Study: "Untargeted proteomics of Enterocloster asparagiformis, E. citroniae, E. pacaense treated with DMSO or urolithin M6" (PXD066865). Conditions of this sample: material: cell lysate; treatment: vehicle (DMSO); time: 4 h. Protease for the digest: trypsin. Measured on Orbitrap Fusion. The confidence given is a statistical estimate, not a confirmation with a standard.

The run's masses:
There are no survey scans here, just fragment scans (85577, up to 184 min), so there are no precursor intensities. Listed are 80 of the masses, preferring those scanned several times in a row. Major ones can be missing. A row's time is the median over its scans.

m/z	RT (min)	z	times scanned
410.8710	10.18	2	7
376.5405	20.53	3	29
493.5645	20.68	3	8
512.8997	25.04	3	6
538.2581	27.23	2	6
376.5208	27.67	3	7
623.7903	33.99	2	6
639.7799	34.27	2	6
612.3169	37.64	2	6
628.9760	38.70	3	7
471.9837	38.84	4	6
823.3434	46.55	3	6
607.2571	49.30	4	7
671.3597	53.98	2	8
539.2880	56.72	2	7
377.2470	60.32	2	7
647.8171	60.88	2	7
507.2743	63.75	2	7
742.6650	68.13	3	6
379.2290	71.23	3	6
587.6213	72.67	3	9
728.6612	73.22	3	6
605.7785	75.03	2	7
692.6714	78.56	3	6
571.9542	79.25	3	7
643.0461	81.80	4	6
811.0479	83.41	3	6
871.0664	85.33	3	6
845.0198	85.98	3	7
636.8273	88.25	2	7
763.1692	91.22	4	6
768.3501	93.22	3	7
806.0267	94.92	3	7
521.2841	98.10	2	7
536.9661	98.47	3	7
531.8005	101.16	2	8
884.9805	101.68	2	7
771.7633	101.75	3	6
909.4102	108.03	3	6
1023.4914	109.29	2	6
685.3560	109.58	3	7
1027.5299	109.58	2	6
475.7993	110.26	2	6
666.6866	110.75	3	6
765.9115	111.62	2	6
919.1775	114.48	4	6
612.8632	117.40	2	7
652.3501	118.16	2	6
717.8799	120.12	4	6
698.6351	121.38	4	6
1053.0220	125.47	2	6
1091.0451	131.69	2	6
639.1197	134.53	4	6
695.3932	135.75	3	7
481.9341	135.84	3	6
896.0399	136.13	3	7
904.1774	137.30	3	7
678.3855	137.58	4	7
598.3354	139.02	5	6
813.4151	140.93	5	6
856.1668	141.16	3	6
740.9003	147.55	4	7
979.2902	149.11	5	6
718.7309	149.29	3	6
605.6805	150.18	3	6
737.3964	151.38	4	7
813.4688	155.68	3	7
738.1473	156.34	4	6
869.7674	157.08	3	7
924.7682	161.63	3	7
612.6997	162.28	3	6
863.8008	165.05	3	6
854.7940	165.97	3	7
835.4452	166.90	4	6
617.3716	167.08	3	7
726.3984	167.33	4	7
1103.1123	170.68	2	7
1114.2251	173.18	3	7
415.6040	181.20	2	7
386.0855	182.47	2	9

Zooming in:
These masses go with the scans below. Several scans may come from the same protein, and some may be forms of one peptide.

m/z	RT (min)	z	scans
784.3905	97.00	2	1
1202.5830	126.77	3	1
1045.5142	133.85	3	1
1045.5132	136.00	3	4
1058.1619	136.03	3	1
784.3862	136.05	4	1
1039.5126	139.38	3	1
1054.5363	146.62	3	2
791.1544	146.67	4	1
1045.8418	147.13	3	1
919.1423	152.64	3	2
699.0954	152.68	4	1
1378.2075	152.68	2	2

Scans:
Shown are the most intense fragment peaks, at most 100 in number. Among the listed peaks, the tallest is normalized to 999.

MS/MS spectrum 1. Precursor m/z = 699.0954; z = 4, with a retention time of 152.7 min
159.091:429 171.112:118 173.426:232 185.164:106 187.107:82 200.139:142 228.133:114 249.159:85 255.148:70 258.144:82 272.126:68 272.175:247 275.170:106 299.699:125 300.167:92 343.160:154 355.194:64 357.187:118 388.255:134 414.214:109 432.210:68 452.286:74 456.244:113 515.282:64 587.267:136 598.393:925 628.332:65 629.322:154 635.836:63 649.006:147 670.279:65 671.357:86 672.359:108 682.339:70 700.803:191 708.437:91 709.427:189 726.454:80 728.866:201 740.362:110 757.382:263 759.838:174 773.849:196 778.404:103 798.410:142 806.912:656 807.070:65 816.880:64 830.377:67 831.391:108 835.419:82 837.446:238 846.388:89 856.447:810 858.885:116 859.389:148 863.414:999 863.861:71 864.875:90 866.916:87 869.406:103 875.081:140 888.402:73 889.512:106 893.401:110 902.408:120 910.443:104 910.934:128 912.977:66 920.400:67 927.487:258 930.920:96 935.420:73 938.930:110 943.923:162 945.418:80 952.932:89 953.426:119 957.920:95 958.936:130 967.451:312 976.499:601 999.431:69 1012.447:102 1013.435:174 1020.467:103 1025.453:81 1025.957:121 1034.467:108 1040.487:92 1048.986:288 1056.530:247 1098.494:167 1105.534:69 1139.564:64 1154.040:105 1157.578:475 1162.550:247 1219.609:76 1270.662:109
Leading candidate: AVWLNIYNSADNFLGSTYQPLLQK, carrying a potassium ion in place of a proton (+37.956 Da) at an undetermined site (confidence 0.90)
Fragment annotation: 275.17 (y2+), 388.26 (y3+), 598.39 (y5+), 299.70 (y5++), 726.45 (y6+), 889.51 (y7+), 831.39 (y14++), 866.92 (y15++), 910.44 (y16++), 967.45 (y17++), 1048.99 (y18++), 1105.53 (y19++), 1162.55 (y20++), 171.11 (b2+), 357.19 (b3+), 258.14 (y2-NH3+), 709.43 (y6-NH3+), 958.94 (y17-NH3++), 1040.49 (y18-NH3++), 1154.04 (y20-NH3++), 414.21 (internal-WLN), 452.29 (internal-QPLL), 159.09 (imm W)

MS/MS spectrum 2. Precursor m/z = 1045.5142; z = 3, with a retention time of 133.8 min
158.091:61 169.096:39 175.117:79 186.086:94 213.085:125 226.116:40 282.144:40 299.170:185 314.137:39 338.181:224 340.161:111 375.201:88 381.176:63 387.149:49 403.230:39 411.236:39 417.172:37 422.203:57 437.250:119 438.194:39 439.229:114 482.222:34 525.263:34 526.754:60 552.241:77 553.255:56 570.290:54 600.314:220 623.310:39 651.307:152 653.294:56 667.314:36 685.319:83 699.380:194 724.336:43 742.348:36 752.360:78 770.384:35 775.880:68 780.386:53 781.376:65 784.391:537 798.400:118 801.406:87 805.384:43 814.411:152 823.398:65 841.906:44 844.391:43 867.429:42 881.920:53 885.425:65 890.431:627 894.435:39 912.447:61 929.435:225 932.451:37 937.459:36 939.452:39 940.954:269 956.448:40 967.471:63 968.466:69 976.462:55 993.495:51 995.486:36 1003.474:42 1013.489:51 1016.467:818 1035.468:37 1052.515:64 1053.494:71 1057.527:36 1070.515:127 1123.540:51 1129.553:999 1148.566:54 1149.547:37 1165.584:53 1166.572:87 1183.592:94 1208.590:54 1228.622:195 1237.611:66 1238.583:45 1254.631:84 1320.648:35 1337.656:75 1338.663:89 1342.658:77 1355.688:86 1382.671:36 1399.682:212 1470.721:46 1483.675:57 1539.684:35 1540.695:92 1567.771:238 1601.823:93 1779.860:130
Leading candidate: NALDGVDINTGIATPDPAGNVLSDDVYVYR (confidence 0.99)
Fragment annotation: 175.12 (y1+), 338.18 (y2+), 437.25 (y3+), 600.31 (y4+), 699.38 (y5+), 814.41 (y6+), 929.44 (y7+), 1016.47 (y8+), 1129.55 (y9+), 1228.62 (y10+), 1342.66 (y11+), 1399.68 (y12+), 1470.72 (y13+), 784.39 (y14++), 841.91 (y15++), 1779.86 (y16+), 890.43 (y16++), 940.95 (y17++), 976.46 (y18++), 186.09 (b2+), 299.17 (b3+), 570.29 (b6+), 685.32 (b7+), 798.40 (b8+), 912.45 (b9+), 1013.49 (b10+), 1070.52 (b11+), 1183.59 (b12+), 1254.63 (b13+), 1355.69 (b14+), 1567.77 (b16+), 1382.67 (y12-NH3+), 775.88 (y14-NH3++), 881.92 (y16-NH3++), 932.45 (y17-NH3++), 967.47 (y18-H2O++), 282.14 (b3-NH3+), 553.26 (b6-NH3+), 667.31 (b7-H2O+), 780.39 (b8-H2O+), 781.38 (b8-NH3+), 894.44 (b9-H2O+), 995.49 (b10-H2O+), 1052.52 (b11-H2O+), 1053.49 (b11-NH3+), 1165.58 (b12-H2O+), 1166.57 (b12-NH3+), 1237.61 (b13-NH3+), 1337.66 (b14-H2O+), 1338.66 (b14-NH3+), 158.09 (a2+), 169.10 (internal-PA), 213.09 (internal-PD), 226.12 (internal-PAG), 314.14 (internal-TPD), 340.16 (internal-PAGN), 381.18 (internal-PDPA), 387.15 (internal-DGVD), 439.23 (internal-PAGNV), 552.24 (internal-PDPAGN)

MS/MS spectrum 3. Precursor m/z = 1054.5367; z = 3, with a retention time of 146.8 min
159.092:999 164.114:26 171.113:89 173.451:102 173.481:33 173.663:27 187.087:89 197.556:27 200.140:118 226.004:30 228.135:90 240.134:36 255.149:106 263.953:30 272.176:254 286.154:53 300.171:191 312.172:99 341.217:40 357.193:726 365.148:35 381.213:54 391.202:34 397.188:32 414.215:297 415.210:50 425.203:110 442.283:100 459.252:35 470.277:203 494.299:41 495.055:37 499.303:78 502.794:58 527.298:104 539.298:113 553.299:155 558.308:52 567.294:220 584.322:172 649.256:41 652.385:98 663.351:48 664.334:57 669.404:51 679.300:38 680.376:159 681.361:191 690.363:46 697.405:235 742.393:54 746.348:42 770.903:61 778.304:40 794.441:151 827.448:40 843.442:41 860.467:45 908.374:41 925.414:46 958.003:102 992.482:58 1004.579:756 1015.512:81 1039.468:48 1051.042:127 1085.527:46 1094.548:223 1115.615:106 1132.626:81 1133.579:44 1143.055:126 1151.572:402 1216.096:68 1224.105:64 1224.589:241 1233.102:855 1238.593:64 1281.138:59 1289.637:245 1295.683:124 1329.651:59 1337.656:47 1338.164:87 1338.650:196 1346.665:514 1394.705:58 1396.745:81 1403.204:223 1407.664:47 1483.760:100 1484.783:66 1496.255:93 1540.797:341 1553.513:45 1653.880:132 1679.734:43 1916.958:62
Compared with scan 1, the neutral mass is about 368.24 Da heavier. Shared peaks include that scan's b2+ and b3+. Shifted by that mass, divided by the ion's charge: scan 1's y14++ to 1015.51 (y17++ here), y15++ to 1051.04 (y18++ here), y16++ to 1094.55 (y19++ here), y17++ to 1151.57 (y20++ here), y18++ to 1233.10 (y21++ here).
Leading candidate: AVWLNIYNSADNFLGSTYQPLLQKYDK (confidence 0.99)
Fragment annotation: 425.20 (y3+), 553.30 (y4+), 681.36 (y5+), 794.44 (y6+), 1004.58 (y8+), 502.79 (y8++), 1132.63 (y9+), 1295.68 (y10+), 1396.75 (y11+), 1483.76 (y12+), 742.39 (y12++), 1540.80 (y13+), 770.90 (y13++), 1653.88 (y14+), 827.45 (y14++), 958.00 (y16++), 1015.51 (y17++), 1051.04 (y18++), 1094.55 (y19++), 1151.57 (y20++), 1233.10 (y21++), 1289.64 (y22++), 1346.67 (y23++), 1403.20 (y24++), 1496.26 (y25++), 171.11 (b2+), 357.19 (b3+), 470.28 (b4+), 584.32 (b5+), 697.41 (b6+), 860.47 (b7+), 663.35 (y5-H2O+), 664.33 (y5-NH3+), 1115.62 (y9-NH3+), 558.31 (y9-NH3++), 690.36 (y11-NH3++), 1143.06 (y20-NH3++), 1224.11 (y21-H2O++), 1224.59 (y21-NH3++), 1281.14 (y22-NH3++), 1337.66 (y23-H2O++), 1338.16 (y23-NH3++), 1394.71 (y24-NH3++), 567.29 (b5-NH3+), 680.38 (b6-NH3+), 843.44 (b7-NH3+), 442.28 (a4+), 669.40 (a6+), 200.14 (internal-LN-CO), 228.14 (internal-LN), 272.18 (internal-WL-CO), 286.15 (internal-VW), 300.17 (internal-WL), 341.22 (internal-LNI), 365.15 (internal-YNS), 414.22 (internal-WLN), 527.30 (internal-WLNI), 159.09 (imm W)

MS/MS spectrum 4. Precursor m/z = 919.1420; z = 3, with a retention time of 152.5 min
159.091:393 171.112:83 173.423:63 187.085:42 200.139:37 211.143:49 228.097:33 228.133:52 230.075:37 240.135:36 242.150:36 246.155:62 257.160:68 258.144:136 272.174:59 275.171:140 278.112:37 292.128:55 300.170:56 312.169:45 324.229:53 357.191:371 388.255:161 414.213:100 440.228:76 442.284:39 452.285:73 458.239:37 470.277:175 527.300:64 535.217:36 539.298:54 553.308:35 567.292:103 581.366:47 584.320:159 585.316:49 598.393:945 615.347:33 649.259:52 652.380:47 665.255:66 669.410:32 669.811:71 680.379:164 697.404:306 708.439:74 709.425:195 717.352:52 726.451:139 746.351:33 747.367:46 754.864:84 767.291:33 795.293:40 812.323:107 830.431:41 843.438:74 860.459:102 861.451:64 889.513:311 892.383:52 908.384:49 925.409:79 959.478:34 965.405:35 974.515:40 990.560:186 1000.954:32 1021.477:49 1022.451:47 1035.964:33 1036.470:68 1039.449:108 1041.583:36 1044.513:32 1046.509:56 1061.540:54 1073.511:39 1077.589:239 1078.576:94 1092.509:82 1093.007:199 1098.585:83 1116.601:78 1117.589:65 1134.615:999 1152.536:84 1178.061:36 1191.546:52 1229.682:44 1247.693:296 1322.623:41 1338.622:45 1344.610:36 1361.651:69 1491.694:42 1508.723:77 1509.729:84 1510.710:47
Relative to scan 1, the neutral mass is about 37.95 Da lighter. Recurring here: scan 1's b2+, b3+, y2+, y3+, y5+, y6+ and y7+.
Leading candidate: AVWLNIYNSADNFLGSTYQPLLQK (confidence 0.99)
Fragment annotation: 275.17 (y2+), 388.26 (y3+), 598.39 (y5+), 726.45 (y6+), 889.51 (y7+), 990.56 (y8+), 1077.59 (y9+), 539.30 (y9++), 1134.62 (y10+), 1247.69 (y11+), 171.11 (b2+), 357.19 (b3+), 470.28 (b4+), 584.32 (b5+), 697.40 (b6+), 860.46 (b7+), 974.52 (b8+), 1061.54 (b9+), 1361.65 (b12+), 1508.72 (b13+), 257.16 (y2-H2O+), 258.14 (y2-NH3+), 581.37 (y5-NH3+), 709.43 (y6-NH3+), 1116.60 (y10-H2O+), 1117.59 (y10-NH3+), 1229.68 (y11-H2O+), 615.35 (y11-H2O++), 567.29 (b5-NH3+), 680.38 (b6-NH3+), 843.44 (b7-NH3+), 1044.51 (b9-NH3+), 1344.61 (b12-NH3+), 1491.69 (b13-NH3+), 442.28 (a4+), 669.41 (a6+), 200.14 (internal-LN-CO), 211.14 (internal-PL), 228.13 (internal-LN), 230.08 (internal-DN), 242.15 (internal-LQ), 272.17 (internal-WL-CO), 278.11 (internal-YN), 292.13 (internal-YQ), 300.17 (internal-WL), 324.23 (internal-PLL), 414.21 (internal-WLN), 452.29 (internal-QPLL), 527.30 (internal-WLNI), 159.09 (imm W), 1509.73 (b13+ isotope)

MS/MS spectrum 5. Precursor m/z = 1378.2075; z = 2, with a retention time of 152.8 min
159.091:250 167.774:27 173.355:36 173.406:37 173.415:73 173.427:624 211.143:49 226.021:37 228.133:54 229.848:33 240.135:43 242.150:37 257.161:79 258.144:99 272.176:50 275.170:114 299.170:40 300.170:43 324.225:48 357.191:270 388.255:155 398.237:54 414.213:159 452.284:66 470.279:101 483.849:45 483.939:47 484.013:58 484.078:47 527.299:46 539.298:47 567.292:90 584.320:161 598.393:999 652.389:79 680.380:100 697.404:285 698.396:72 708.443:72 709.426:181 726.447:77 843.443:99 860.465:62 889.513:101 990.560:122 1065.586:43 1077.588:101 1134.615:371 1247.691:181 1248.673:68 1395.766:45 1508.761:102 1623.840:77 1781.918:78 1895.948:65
Same neutral mass as scan 4, in a different charge state and at about the same time. Recurring here: that scan's y3+, y5+, y6+, y7+, y8+, y9+, y10+ and y11+.
Leading candidate: AVWLNIYNSADNFLGSTYQPLLQK (confidence 0.99)
Fragment annotation: 275.17 (y2+), 388.26 (y3+), 598.39 (y5+), 726.45 (y6+), 889.51 (y7+), 990.56 (y8+), 1077.59 (y9+), 1134.62 (y10+), 1247.69 (y11+), 1623.84 (y14+), 1781.92 (y16+), 1895.95 (y17+), 357.19 (b3+), 470.28 (b4+), 584.32 (b5+), 697.40 (b6+), 860.47 (b7+), 257.16 (y2-H2O+), 258.14 (y2-NH3+), 709.43 (y6-NH3+), 567.29 (b5-NH3+), 680.38 (b6-NH3+), 843.44 (b7-NH3+), 211.14 (internal-PL), 228.13 (internal-LN), 242.15 (internal-LQ), 272.18 (internal-WL-CO), 300.17 (internal-WL), 324.23 (internal-PLL), 414.21 (internal-WLN), 452.28 (internal-QPLL), 527.30 (internal-WLNI), 159.09 (imm W)

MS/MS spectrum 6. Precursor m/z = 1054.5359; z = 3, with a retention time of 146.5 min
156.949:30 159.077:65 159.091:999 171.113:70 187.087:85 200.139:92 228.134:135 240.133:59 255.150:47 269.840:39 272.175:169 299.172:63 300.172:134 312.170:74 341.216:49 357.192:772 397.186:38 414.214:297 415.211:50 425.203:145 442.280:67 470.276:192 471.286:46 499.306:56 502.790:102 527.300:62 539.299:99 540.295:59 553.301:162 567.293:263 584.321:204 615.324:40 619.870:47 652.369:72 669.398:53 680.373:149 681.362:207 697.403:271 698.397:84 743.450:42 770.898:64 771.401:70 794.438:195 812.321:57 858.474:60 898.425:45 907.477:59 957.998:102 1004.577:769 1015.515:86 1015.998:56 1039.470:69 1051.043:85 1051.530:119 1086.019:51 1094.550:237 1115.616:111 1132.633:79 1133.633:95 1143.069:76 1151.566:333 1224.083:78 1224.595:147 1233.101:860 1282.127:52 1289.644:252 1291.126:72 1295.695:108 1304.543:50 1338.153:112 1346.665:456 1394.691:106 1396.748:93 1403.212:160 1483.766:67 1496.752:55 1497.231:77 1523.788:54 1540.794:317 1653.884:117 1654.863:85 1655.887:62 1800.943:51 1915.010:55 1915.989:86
The same precursor as scan 3 and at about the same time. Recurring here: that scan's y17++, y18++, y19++, y20++, y21++, y22++, y23++ and y24++.
Leading candidate: AVWLNIYNSADNFLGSTYQPLLQKYDK (confidence 0.99)
Fragment annotation: 425.20 (y3+), 553.30 (y4+), 681.36 (y5+), 794.44 (y6+), 1004.58 (y8+), 502.79 (y8++), 1132.63 (y9+), 1295.70 (y10+), 1396.75 (y11+), 1483.77 (y12+), 1540.79 (y13+), 770.90 (y13++), 1653.88 (y14+), 1800.94 (y15+), 1915.01 (y16+), 958.00 (y16++), 1015.52 (y17++), 1051.04 (y18++), 1094.55 (y19++), 1151.57 (y20++), 1233.10 (y21++), 1289.64 (y22++), 1346.67 (y23++), 1403.21 (y24++), 171.11 (b2+), 357.19 (b3+), 470.28 (b4+), 584.32 (b5+), 697.40 (b6+), 1115.62 (y9-NH3+), 1523.79 (y13-NH3+), 1143.07 (y20-NH3++), 1224.08 (y21-H2O++), 1224.60 (y21-NH3++), 1338.15 (y23-NH3++), 1394.69 (y24-NH3++), 567.29 (b5-NH3+), 680.37 (b6-NH3+), 442.28 (a4+), 159.08 (internal-SA), 200.14 (internal-LN-CO), 228.13 (internal-LN), 272.18 (internal-WL-CO), 300.17 (internal-WL), 341.22 (internal-LNI), 414.21 (internal-WLN), 527.30 (internal-WLNI), 743.45 (internal-PLLQKY), 159.09 (imm W), 771.40 (y13++ isotope), 1133.63 (y9+ isotope)

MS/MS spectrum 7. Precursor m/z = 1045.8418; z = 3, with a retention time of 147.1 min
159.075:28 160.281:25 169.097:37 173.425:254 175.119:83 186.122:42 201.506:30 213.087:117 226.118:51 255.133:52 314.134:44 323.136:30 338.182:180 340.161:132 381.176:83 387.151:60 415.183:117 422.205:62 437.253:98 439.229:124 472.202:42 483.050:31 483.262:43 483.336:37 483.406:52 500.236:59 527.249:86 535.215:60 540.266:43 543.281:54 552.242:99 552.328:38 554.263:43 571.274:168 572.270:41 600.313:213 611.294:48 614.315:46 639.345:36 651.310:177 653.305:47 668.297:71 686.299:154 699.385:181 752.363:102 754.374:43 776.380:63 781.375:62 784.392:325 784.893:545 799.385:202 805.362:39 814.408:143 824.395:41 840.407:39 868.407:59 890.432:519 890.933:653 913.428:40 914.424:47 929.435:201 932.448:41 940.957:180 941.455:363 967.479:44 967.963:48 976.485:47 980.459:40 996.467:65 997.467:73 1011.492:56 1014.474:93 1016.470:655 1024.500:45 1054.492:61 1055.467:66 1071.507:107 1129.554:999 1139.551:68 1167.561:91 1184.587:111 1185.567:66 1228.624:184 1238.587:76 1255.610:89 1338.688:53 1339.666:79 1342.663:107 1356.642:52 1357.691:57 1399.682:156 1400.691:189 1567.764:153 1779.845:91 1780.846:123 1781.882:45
Against scan 2, the neutral mass is about 0.98 Da heavier. Shared peaks include that scan's y9+, y10+, y11+, y12+, y14++, y16+, y16++ and y17++. Moved by the same mass: scan 2's b6+ to 571.27, b7+ to 686.30, b8+ to 799.39, b9+ to 913.43, b10+ to 1014.47.
Leading candidate: N[+0.9840]ALDGVDINTGIATPDPAGNVLSDDVYVYR (confidence 0.95)
Fragment annotation: 175.12 (y1+), 338.18 (y2+), 437.25 (y3+), 600.31 (y4+), 699.39 (y5+), 814.41 (y6+), 929.44 (y7+), 1016.47 (y8+), 1129.55 (y9+), 1228.62 (y10+), 1342.66 (y11+), 1399.68 (y12+), 1567.76 (y14+), 784.39 (y14++), 1779.85 (y16+), 890.43 (y16++), 940.96 (y17++), 976.49 (y18++), 415.18 (b4+), 472.20 (b5+), 571.27 (b6+), 686.30 (b7+), 799.39 (b8+), 913.43 (b9+), 1014.47 (b10+), 1071.51 (b11+), 1184.59 (b12+), 1255.61 (b13+), 932.45 (y17-NH3++), 967.48 (y18-H2O++), 967.96 (y18-NH3++), 1024.50 (y19-NH3++), 668.30 (b7-H2O+), 781.38 (b8-H2O+), 996.47 (b10-H2O+), 1167.56 (b12-NH3+), 1238.59 (b13-NH3+), 159.08 (a2+), 543.28 (a6+), 169.10 (internal-PA), 213.09 (internal-PD), 226.12 (internal-PAG), 314.13 (internal-TPD), 340.16 (internal-PAGN), 381.18 (internal-PDPA), 387.15 (internal-DGVD), 439.23 (internal-PAGNV), 552.24 (internal-PDPAGN), 784.89 (y14++ isotope), 890.93 (y16++ isotope), 941.46 (y17++ isotope), 997.47 (b10-H2O+ isotope), 1400.69 (y12+ isotope), 1780.85 (y16+ isotope)

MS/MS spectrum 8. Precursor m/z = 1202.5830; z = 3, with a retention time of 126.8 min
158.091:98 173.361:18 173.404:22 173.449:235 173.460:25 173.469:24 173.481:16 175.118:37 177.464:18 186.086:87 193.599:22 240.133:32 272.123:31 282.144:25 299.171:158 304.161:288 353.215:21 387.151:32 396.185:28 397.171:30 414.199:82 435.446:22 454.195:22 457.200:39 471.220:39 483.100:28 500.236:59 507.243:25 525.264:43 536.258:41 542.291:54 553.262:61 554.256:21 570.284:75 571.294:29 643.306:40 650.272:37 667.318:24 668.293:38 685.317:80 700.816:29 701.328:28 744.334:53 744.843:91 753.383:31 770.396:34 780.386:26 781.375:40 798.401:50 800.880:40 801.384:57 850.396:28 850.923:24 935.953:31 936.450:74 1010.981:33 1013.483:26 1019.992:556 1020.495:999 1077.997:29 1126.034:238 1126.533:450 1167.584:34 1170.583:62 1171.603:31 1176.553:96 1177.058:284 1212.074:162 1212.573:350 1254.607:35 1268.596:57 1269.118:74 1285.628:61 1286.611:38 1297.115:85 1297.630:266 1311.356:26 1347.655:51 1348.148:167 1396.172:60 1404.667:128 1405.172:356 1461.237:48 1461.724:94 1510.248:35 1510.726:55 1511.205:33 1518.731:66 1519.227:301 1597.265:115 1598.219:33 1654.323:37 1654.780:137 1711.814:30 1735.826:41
Compared with scan 2, this peptide measures about 471.21 Da heavier. The peaks in common include scan 2's b2+, b3+, b6+, b7+, b8+, b10+ and y1+. Moved by the same mass, divided by the ion's charge: that scan's y5+ to 1170.58 (y9+ here), y6+ to 1285.63 (y10+ here), y14++ to 1019.99 (y18++ here), y16++ to 1126.03 (y20++ here), y17++ to 1176.55 (y21++ here).
Leading candidate: NALDGVDINTGIATPDPAGNVLSDDVYVYRADER (confidence 0.99)
Fragment annotation: 175.12 (y1+), 304.16 (y2+), 536.26 (y8++), 1170.58 (y9+), 1285.63 (y10+), 643.31 (y10++), 700.82 (y11++), 744.33 (y12++), 800.88 (y13++), 935.95 (y16++), 1019.99 (y18++), 1126.03 (y20++), 1176.55 (y21++), 1212.07 (y22++), 1268.60 (y23++), 1297.12 (y24++), 1347.66 (y25++), 1404.67 (y26++), 1461.24 (y27++), 1518.73 (y28++), 186.09 (b2+), 299.17 (b3+), 414.20 (b4+), 471.22 (b5+), 570.28 (b6+), 685.32 (b7+), 798.40 (b8+), 1013.48 (b10+), 1735.83 (b18+), 1010.98 (y18-H2O++), 1396.17 (y26-NH3++), 282.14 (b3-NH3+), 396.19 (b4-H2O+), 397.17 (b4-NH3+), 454.20 (b5-NH3+), 553.26 (b6-NH3+), 668.29 (b7-NH3+), 780.39 (b8-H2O+), 781.38 (b8-NH3+), 158.09 (a2+), 542.29 (a6+), 770.40 (a8+), 272.12 (internal-DGV), 387.15 (internal-DGVD), 744.84 (y12++ isotope), 801.38 (y13++ isotope), 1020.50 (y18++ isotope), 1126.53 (y20++ isotope), 1212.57 (y22++ isotope), 1405.17 (y26++ isotope)

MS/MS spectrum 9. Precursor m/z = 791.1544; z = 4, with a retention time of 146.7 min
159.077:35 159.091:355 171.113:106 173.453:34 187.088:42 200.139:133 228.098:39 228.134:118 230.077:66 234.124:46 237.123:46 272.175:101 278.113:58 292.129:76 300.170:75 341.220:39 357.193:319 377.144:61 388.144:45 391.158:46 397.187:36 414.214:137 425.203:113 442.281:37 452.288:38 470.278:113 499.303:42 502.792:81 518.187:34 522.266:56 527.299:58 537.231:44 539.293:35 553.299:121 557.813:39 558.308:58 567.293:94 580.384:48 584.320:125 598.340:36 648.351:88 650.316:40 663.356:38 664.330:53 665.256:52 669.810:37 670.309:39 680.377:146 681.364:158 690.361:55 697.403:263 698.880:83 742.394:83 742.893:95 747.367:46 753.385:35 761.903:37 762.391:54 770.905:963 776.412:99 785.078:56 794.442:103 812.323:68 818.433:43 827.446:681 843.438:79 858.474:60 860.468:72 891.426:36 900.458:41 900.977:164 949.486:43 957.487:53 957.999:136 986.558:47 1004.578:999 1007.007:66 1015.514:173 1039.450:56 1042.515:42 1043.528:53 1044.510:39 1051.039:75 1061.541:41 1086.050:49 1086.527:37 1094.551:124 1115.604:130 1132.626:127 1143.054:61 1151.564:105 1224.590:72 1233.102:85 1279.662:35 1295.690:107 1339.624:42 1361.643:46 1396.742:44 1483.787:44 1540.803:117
Same neutral mass as scan 3, at another charge and at about the same time. Shared peaks include scan 3's y13++, y14++, y16++, y17++, y18++, y19++, y20++ and y21++.
Leading candidate: AVWLNIYNSADNFLGSTYQPLLQKYDK (confidence 0.99)
Fragment annotation: 425.20 (y3+), 553.30 (y4+), 681.36 (y5+), 794.44 (y6+), 1004.58 (y8+), 502.79 (y8++), 1132.63 (y9+), 1295.69 (y10+), 648.35 (y10++), 1396.74 (y11+), 698.88 (y11++), 1483.79 (y12+), 742.39 (y12++), 1540.80 (y13+), 770.91 (y13++), 827.45 (y14++), 900.98 (y15++), 958.00 (y16++), 1015.51 (y17++), 1051.04 (y18++), 1094.55 (y19++), 1151.56 (y20++), 1233.10 (y21++), 171.11 (b2+), 357.19 (b3+), 470.28 (b4+), 584.32 (b5+), 697.40 (b6+), 860.47 (b7+), 1061.54 (b9+), 1361.64 (b12+), 664.33 (y5-NH3+), 986.56 (y8-H2O+), 1115.60 (y9-NH3+), 557.81 (y9-H2O++), 558.31 (y9-NH3++), 690.36 (y11-NH3++), 761.90 (y13-H2O++), 762.39 (y13-NH3++), 818.43 (y14-H2O++), 949.49 (y16-NH3++), 1007.01 (y17-NH3++), 1042.52 (y18-NH3++), 1086.05 (y19-NH3++), 1143.05 (y20-NH3++), 1224.59 (y21-NH3++), 567.29 (b5-NH3+), 680.38 (b6-NH3+), 843.44 (b7-NH3+), 957.49 (b8-NH3+), 1043.53 (b9-H2O+), 1044.51 (b9-NH3+), 442.28 (a4+), 159.08 (internal-SA), 200.14 (internal-LN-CO), 228.13 (internal-LN), 230.08 (internal-DN), 272.18 (internal-WL-CO), 278.11 (internal-YN), 292.13 (internal-YQ), 300.17 (internal-WL), 341.22 (internal-LNI), 377.14 (internal-DNF), 388.14 (internal-NSAD), 414.21 (internal-WLN), 452.29 (internal-QPLL), 527.30 (internal-WLNI), 580.38 (internal-PLLQK), 159.09 (imm W), 742.89 (y12++ isotope)

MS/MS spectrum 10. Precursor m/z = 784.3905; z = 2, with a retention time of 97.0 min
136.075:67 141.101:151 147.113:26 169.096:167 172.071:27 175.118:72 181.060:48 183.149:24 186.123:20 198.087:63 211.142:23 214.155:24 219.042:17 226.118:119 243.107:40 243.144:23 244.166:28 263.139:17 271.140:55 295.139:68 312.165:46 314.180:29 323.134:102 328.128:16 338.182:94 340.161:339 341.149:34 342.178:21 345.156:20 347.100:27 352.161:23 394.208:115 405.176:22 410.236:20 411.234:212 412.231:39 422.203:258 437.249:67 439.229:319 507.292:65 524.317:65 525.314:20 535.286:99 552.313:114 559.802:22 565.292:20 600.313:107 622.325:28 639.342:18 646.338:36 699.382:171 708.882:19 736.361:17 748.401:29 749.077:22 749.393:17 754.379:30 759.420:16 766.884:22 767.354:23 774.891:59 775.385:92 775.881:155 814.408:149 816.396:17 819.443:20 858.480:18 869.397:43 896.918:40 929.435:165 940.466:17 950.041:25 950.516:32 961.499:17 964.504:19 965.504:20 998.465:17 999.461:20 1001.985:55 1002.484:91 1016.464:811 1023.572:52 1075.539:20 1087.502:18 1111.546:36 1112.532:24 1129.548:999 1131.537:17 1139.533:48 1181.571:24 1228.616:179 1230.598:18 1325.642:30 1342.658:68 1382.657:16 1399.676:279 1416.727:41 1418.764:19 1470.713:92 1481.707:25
Against scan 2, this peptide measures about 1566.75 Da lighter. The peaks in common include scan 2's y6+, y7+, y8+, y9+, y10+, y11+, y12+ and y13+.
Leading candidate: PAGNVLSDDVYVYR (confidence 0.99)
Fragment annotation: 175.12 (y1+), 338.18 (y2+), 437.25 (y3+), 600.31 (y4+), 699.38 (y5+), 814.41 (y6+), 929.44 (y7+), 1016.46 (y8+), 1129.55 (y9+), 1228.62 (y10+), 1342.66 (y11+), 1399.68 (y12+), 1470.71 (y13+), 169.10 (b2+), 226.12 (b3+), 340.16 (b4+), 439.23 (b5+), 552.31 (b6+), 639.34 (b7+), 869.40 (b9+), 1131.54 (b11+), 1230.60 (b12+), 1111.55 (y9-H2O+), 1112.53 (y9-NH3+), 1325.64 (y11-NH3+), 1382.66 (y12-NH3+), 323.13 (b4-NH3+), 422.20 (b5-NH3+), 535.29 (b6-NH3+), 736.36 (b8-H2O+), 141.10 (a2+), 312.17 (a4+), 411.23 (a5+), 524.32 (a6+), 775.39 (parent-H2O++), 775.88 (parent-NH3++), 172.07 (internal-GN), 243.11 (internal-AGN), 263.14 (internal-VY), 271.14 (internal-GNV), 342.18 (internal-AGNV), 136.08 (imm Y)

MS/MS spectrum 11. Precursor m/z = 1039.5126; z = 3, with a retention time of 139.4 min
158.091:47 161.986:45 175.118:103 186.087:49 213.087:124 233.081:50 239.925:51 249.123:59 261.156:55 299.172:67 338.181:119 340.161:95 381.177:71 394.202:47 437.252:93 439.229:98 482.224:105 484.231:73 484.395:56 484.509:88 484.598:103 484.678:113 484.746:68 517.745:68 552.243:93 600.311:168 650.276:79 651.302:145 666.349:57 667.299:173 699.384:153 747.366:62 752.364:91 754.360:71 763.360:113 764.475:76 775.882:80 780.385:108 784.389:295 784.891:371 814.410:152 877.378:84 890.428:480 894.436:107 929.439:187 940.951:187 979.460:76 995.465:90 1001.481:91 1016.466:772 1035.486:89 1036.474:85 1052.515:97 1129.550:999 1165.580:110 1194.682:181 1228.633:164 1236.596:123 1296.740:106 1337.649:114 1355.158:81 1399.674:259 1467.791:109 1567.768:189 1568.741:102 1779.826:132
Leading candidate: NALD[-18.0106]GVDINTGIATPDPAGNVLSDDVYVYR (confidence 0.45) / NALDGVD[-18.0106]INTGIATPDPAGNVLSDDVYVYR (confidence 0.45)
The peaks do not settle the modification site.
Fragment annotation, assuming the first: 175.12 (y1+), 338.18 (y2+), 437.25 (y3+), 600.31 (y4+), 699.38 (y5+), 814.41 (y6+), 929.44 (y7+), 1016.47 (y8+), 1129.55 (y9+), 1228.63 (y10+), 1399.67 (y12+), 1567.77 (y14+), 784.39 (y14++), 1779.83 (y16+), 890.43 (y16++), 940.95 (y17++), 186.09 (b2+), 299.17 (b3+), 667.30 (b7+), 780.39 (b8+), 894.44 (b9+), 995.47 (b10+), 1052.52 (b11+), 1165.58 (b12+), 1337.65 (b14+), 775.88 (y14-NH3++), 650.28 (b7-NH3+), 763.36 (b8-NH3+), 1035.49 (b11-NH3+), 158.09 (a2+), 213.09 (internal-PD), 340.16 (internal-PAGN), 381.18 (internal-PDPA), 439.23 (internal-PAGNV), 552.24 (internal-PDPAGN), 784.89 (y14++ isotope)

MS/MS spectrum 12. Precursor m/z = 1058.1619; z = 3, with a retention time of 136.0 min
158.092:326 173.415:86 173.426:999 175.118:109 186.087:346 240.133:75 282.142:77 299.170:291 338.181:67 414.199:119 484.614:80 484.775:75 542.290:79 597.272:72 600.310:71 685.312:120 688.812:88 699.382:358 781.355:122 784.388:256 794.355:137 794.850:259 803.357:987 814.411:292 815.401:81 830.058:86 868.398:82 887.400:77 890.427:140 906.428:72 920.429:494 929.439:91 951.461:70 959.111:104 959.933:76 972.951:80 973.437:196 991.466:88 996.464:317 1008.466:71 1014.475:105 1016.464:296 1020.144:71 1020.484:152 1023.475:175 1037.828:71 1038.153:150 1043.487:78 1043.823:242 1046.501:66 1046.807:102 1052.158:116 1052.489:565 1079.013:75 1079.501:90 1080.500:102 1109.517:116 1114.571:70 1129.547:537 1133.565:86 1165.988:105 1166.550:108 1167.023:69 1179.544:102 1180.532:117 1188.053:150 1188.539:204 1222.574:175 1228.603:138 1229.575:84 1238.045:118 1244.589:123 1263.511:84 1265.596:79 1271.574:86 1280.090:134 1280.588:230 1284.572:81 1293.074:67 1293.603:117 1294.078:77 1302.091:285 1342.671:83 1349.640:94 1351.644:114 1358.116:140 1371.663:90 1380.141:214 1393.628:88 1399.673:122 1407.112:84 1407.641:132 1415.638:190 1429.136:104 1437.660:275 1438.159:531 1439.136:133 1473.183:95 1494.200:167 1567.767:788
Leading candidate: no reliable match

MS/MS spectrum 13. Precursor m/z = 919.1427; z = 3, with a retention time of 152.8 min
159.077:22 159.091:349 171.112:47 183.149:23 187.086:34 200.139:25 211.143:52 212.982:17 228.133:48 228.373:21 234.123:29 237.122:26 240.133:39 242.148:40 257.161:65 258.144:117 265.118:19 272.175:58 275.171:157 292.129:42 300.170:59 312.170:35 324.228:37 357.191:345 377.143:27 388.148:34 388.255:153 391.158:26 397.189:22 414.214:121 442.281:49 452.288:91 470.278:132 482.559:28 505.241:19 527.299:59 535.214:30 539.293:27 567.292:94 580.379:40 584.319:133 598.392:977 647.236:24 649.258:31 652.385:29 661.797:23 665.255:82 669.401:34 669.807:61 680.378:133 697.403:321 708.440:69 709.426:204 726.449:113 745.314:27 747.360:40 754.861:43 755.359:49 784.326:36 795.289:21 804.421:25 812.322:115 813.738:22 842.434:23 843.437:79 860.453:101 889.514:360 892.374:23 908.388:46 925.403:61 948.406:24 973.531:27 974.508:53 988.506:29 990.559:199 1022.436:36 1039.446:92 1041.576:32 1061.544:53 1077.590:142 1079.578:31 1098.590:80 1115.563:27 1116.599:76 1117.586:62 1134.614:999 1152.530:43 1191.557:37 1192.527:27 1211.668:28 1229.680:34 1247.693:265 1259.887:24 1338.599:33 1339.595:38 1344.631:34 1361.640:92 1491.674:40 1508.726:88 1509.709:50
Same precursor as scan 4 and at about the same time. Recurring here: that scan's y5+, y6+, y7+, y8+, y9+, y9++, y10+ and y11+.
Leading candidate: AVWLNIYNSADNFLGSTYQPLLQK (confidence 0.99)
Fragment annotation: 275.17 (y2+), 388.26 (y3+), 598.39 (y5+), 726.45 (y6+), 889.51 (y7+), 990.56 (y8+), 1077.59 (y9+), 539.29 (y9++), 1134.61 (y10+), 1247.69 (y11+), 171.11 (b2+), 357.19 (b3+), 470.28 (b4+), 584.32 (b5+), 697.40 (b6+), 860.45 (b7+), 974.51 (b8+), 1061.54 (b9+), 1361.64 (b12+), 1508.73 (b13+), 257.16 (y2-H2O+), 258.14 (y2-NH3+), 709.43 (y6-NH3+), 973.53 (y8-NH3+), 1116.60 (y10-H2O+), 1117.59 (y10-NH3+), 1229.68 (y11-H2O+), 567.29 (b5-NH3+), 680.38 (b6-NH3+), 843.44 (b7-NH3+), 1115.56 (b10-NH3+), 1344.63 (b12-NH3+), 1491.67 (b13-NH3+), 442.28 (a4+), 159.08 (internal-SA), 183.15 (internal-PL-CO), 200.14 (internal-LN-CO), 211.14 (internal-PL), 228.13 (internal-LN), 237.12 (internal-TY-CO), 242.15 (internal-LQ), 265.12 (internal-TY), 272.18 (internal-WL-CO), 292.13 (internal-YQ), 300.17 (internal-WL), 324.23 (internal-PLL), 377.14 (internal-DNF), 388.15 (internal-NSAD), 414.21 (internal-WLN), 452.29 (internal-QPLL), 505.24 (internal-NIYN), 527.30 (internal-WLNI), 159.09 (imm W)

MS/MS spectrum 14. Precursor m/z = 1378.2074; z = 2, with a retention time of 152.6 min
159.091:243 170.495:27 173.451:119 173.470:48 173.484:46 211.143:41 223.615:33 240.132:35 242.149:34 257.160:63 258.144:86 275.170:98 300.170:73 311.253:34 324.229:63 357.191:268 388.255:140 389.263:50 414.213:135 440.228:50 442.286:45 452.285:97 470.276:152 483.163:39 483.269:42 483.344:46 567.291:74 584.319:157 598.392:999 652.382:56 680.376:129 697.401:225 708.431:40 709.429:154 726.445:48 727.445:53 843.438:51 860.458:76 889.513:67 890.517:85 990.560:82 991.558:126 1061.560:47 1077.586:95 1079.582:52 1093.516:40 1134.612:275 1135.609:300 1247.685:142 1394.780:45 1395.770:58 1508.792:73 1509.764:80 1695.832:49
Same precursor as scan 5 and at about the same time. Recurring here: that scan's y3+, y5+, y6+, y7+, y8+, y9+, y10+ and y11+.
Leading candidate: AVWLNIYNSADNFLGSTYQPLLQK (confidence 0.99)
Fragment annotation: 275.17 (y2+), 388.26 (y3+), 598.39 (y5+), 726.45 (y6+), 889.51 (y7+), 990.56 (y8+), 1077.59 (y9+), 1134.61 (y10+), 1247.69 (y11+), 1394.78 (y12+), 1508.79 (y13+), 357.19 (b3+), 470.28 (b4+), 584.32 (b5+), 697.40 (b6+), 860.46 (b7+), 257.16 (y2-H2O+), 258.14 (y2-NH3+), 709.43 (y6-NH3+), 567.29 (b5-NH3+), 680.38 (b6-NH3+), 843.44 (b7-NH3+), 211.14 (internal-PL), 242.15 (internal-LQ), 300.17 (internal-WL), 324.23 (internal-PLL), 414.21 (internal-WLN), 452.29 (internal-QPLL), 159.09 (imm W), 1135.61 (y10+ isotope)

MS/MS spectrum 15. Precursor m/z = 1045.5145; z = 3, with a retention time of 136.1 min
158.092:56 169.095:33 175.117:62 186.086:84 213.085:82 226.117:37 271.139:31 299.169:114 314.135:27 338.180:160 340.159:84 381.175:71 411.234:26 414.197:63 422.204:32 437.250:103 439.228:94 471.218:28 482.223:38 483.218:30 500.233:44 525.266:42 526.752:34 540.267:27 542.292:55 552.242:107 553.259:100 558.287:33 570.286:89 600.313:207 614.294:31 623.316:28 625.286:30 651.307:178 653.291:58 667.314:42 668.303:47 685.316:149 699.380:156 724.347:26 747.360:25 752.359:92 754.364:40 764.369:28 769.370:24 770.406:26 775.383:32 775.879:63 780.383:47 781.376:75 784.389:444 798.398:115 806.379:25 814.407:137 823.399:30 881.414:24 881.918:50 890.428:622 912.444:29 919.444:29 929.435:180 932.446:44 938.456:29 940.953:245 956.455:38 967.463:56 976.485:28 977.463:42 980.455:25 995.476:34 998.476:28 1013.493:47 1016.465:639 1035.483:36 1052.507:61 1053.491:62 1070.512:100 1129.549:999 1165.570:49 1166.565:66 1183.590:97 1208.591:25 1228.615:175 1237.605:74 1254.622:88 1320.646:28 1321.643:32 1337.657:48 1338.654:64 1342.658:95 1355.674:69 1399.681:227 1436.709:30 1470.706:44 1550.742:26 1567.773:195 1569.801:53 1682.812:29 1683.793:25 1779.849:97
The same precursor as scan 2, but 2 min later. The peaks in common include that scan's y10+, y11+, y12+, y13+, y14++, y16+, y16++ and y17++.
Leading candidate: NALDGVDINTGIATPDPAGNVLSDDVYVYR (confidence 0.99)
Fragment annotation: 175.12 (y1+), 338.18 (y2+), 437.25 (y3+), 600.31 (y4+), 699.38 (y5+), 814.41 (y6+), 929.44 (y7+), 1016.47 (y8+), 1129.55 (y9+), 1228.62 (y10+), 1342.66 (y11+), 1399.68 (y12+), 1470.71 (y13+), 784.39 (y14++), 1682.81 (y15+), 1779.85 (y16+), 890.43 (y16++), 940.95 (y17++), 186.09 (b2+), 299.17 (b3+), 414.20 (b4+), 471.22 (b5+), 570.29 (b6+), 685.32 (b7+), 798.40 (b8+), 912.44 (b9+), 1013.49 (b10+), 1070.51 (b11+), 1183.59 (b12+), 1254.62 (b13+), 1355.67 (b14+), 775.38 (y14-H2O++), 775.88 (y14-NH3++), 881.41 (y16-H2O++), 881.92 (y16-NH3++), 932.45 (y17-NH3++), 967.46 (y18-H2O++), 553.26 (b6-NH3+), 780.38 (b8-H2O+), 781.38 (b8-NH3+), 995.48 (b10-H2O+), 1052.51 (b11-H2O+), 1053.49 (b11-NH3+), 1165.57 (b12-H2O+), 1166.57 (b12-NH3+), 1237.61 (b13-NH3+), 1337.66 (b14-H2O+), 1338.65 (b14-NH3+), 1550.74 (b16-NH3+), 158.09 (a2+), 542.29 (a6+), 770.41 (a8+), 1567.77 (parent++), 169.10 (internal-PA), 213.09 (internal-PD), 226.12 (internal-PAG), 271.14 (internal-GNV), 314.14 (internal-TPD), 340.16 (internal-PAGN), 381.18 (internal-PDPA), 439.23 (internal-PAGNV), 525.27 (internal-VYVY), 552.24 (internal-PDPAGN)

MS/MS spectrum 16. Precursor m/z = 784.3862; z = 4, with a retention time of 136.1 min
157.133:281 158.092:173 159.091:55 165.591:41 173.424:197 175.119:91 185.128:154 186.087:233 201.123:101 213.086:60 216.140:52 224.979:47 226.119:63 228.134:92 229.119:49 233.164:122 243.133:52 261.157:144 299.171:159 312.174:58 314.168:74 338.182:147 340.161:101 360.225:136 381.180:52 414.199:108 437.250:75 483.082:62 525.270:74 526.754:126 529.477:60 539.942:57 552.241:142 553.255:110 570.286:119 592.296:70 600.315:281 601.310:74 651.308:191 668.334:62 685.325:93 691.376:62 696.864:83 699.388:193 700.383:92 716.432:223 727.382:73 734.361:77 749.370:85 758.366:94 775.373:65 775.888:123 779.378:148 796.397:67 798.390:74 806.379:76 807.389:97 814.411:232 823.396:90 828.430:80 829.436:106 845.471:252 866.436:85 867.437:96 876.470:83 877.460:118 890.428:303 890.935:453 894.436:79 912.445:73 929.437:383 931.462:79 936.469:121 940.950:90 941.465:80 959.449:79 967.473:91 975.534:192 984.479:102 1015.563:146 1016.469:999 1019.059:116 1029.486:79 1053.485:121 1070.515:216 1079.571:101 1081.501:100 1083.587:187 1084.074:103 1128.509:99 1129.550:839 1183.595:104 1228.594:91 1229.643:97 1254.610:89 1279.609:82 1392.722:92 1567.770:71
Same neutral mass as scan 2, at another charge, but 2 min later. Recurring here: scan 2's y4+, y5+, y6+, y7+, y8+, y9+, y16++ and y17++.
Leading candidate: NALDGVDINTGIATPDPAGNVLSDDVYVYR (confidence 0.99)
Fragment annotation: 175.12 (y1+), 338.18 (y2+), 437.25 (y3+), 600.32 (y4+), 699.39 (y5+), 814.41 (y6+), 929.44 (y7+), 1016.47 (y8+), 1129.55 (y9+), 890.43 (y16++), 940.95 (y17++), 186.09 (b2+), 299.17 (b3+), 414.20 (b4+), 570.29 (b6+), 685.33 (b7+), 798.39 (b8+), 912.45 (b9+), 1070.52 (b11+), 1183.60 (b12+), 1567.77 (b16+), 796.40 (y6-H2O+), 775.37 (y14-H2O++), 775.89 (y14-NH3++), 967.47 (y18-H2O++), 553.26 (b6-NH3+), 894.44 (b9-H2O+), 1053.49 (b11-NH3+), 158.09 (a2+), 157.13 (internal-AL-CO), 185.13 (internal-AL), 201.12 (internal-LS), 213.09 (internal-PD), 226.12 (internal-PAG), 228.13 (internal-IN), 229.12 (internal-LD), 340.16 (internal-PAGN), 381.18 (internal-PDPA), 525.27 (internal-VYVY), 552.24 (internal-PDPAGN), 890.94 (y16++ isotope)

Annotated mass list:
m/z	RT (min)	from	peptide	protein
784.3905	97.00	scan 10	PAGNVLSDDVYVYR	Sugar-binding protein (A0ABV1DFM2)
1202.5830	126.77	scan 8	NALDGVDINTGIATPDPAGNVLSDDVYVYRADER	Sugar-binding protein (A0ABV1DFM2)
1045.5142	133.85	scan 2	NALDGVDINTGIATPDPAGNVLSDDVYVYR	Sugar-binding protein (A0ABV1DFM2)
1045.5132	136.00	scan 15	NALDGVDINTGIATPDPAGNVLSDDVYVYR	Sugar-binding protein (A0ABV1DFM2)
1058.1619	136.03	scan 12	unlabelled	-
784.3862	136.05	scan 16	NALDGVDINTGIATPDPAGNVLSDDVYVYR	Sugar-binding protein (A0ABV1DFM2)
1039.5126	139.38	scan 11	NALD[-18.0106]GVDINTGIATPDPAGNVLSDDVYVYR (site uncertain)	Sugar-binding protein (A0ABV1DFM2)
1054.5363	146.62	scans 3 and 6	AVWLNIYNSADNFLGSTYQPLLQKYDK	Sugar-binding protein (A0ABV1DFM2)
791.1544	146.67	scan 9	AVWLNIYNSADNFLGSTYQPLLQKYDK	Sugar-binding protein (A0ABV1DFM2)
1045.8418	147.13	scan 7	N[+0.9840]ALDGVDINTGIATPDPAGNVLSDDVYVYR	Sugar-binding protein (A0ABV1DFM2)
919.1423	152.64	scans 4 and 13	AVWLNIYNSADNFLGSTYQPLLQK	Sugar-binding protein (A0ABV1DFM2)
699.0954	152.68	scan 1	AVWLNIYNSADNFLGSTYQPLLQK, carrying a potassium ion in place of a proton (+37.956 Da) at an undetermined site	Sugar-binding protein (A0ABV1DFM2)
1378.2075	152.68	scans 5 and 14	AVWLNIYNSADNFLGSTYQPLLQK	Sugar-binding protein (A0ABV1DFM2)

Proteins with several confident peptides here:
- Scans 1, 2, 3, 4, 5, 6, 7, 8, 9, 10, 11, 13, 14, 15 and 16: 5 peptides of Sugar-binding protein (WMQ36_28055, A0ABV1DFM2, Enterocloster hominis). These scans cover residues 3-36 and 76-102 of its 153 residues.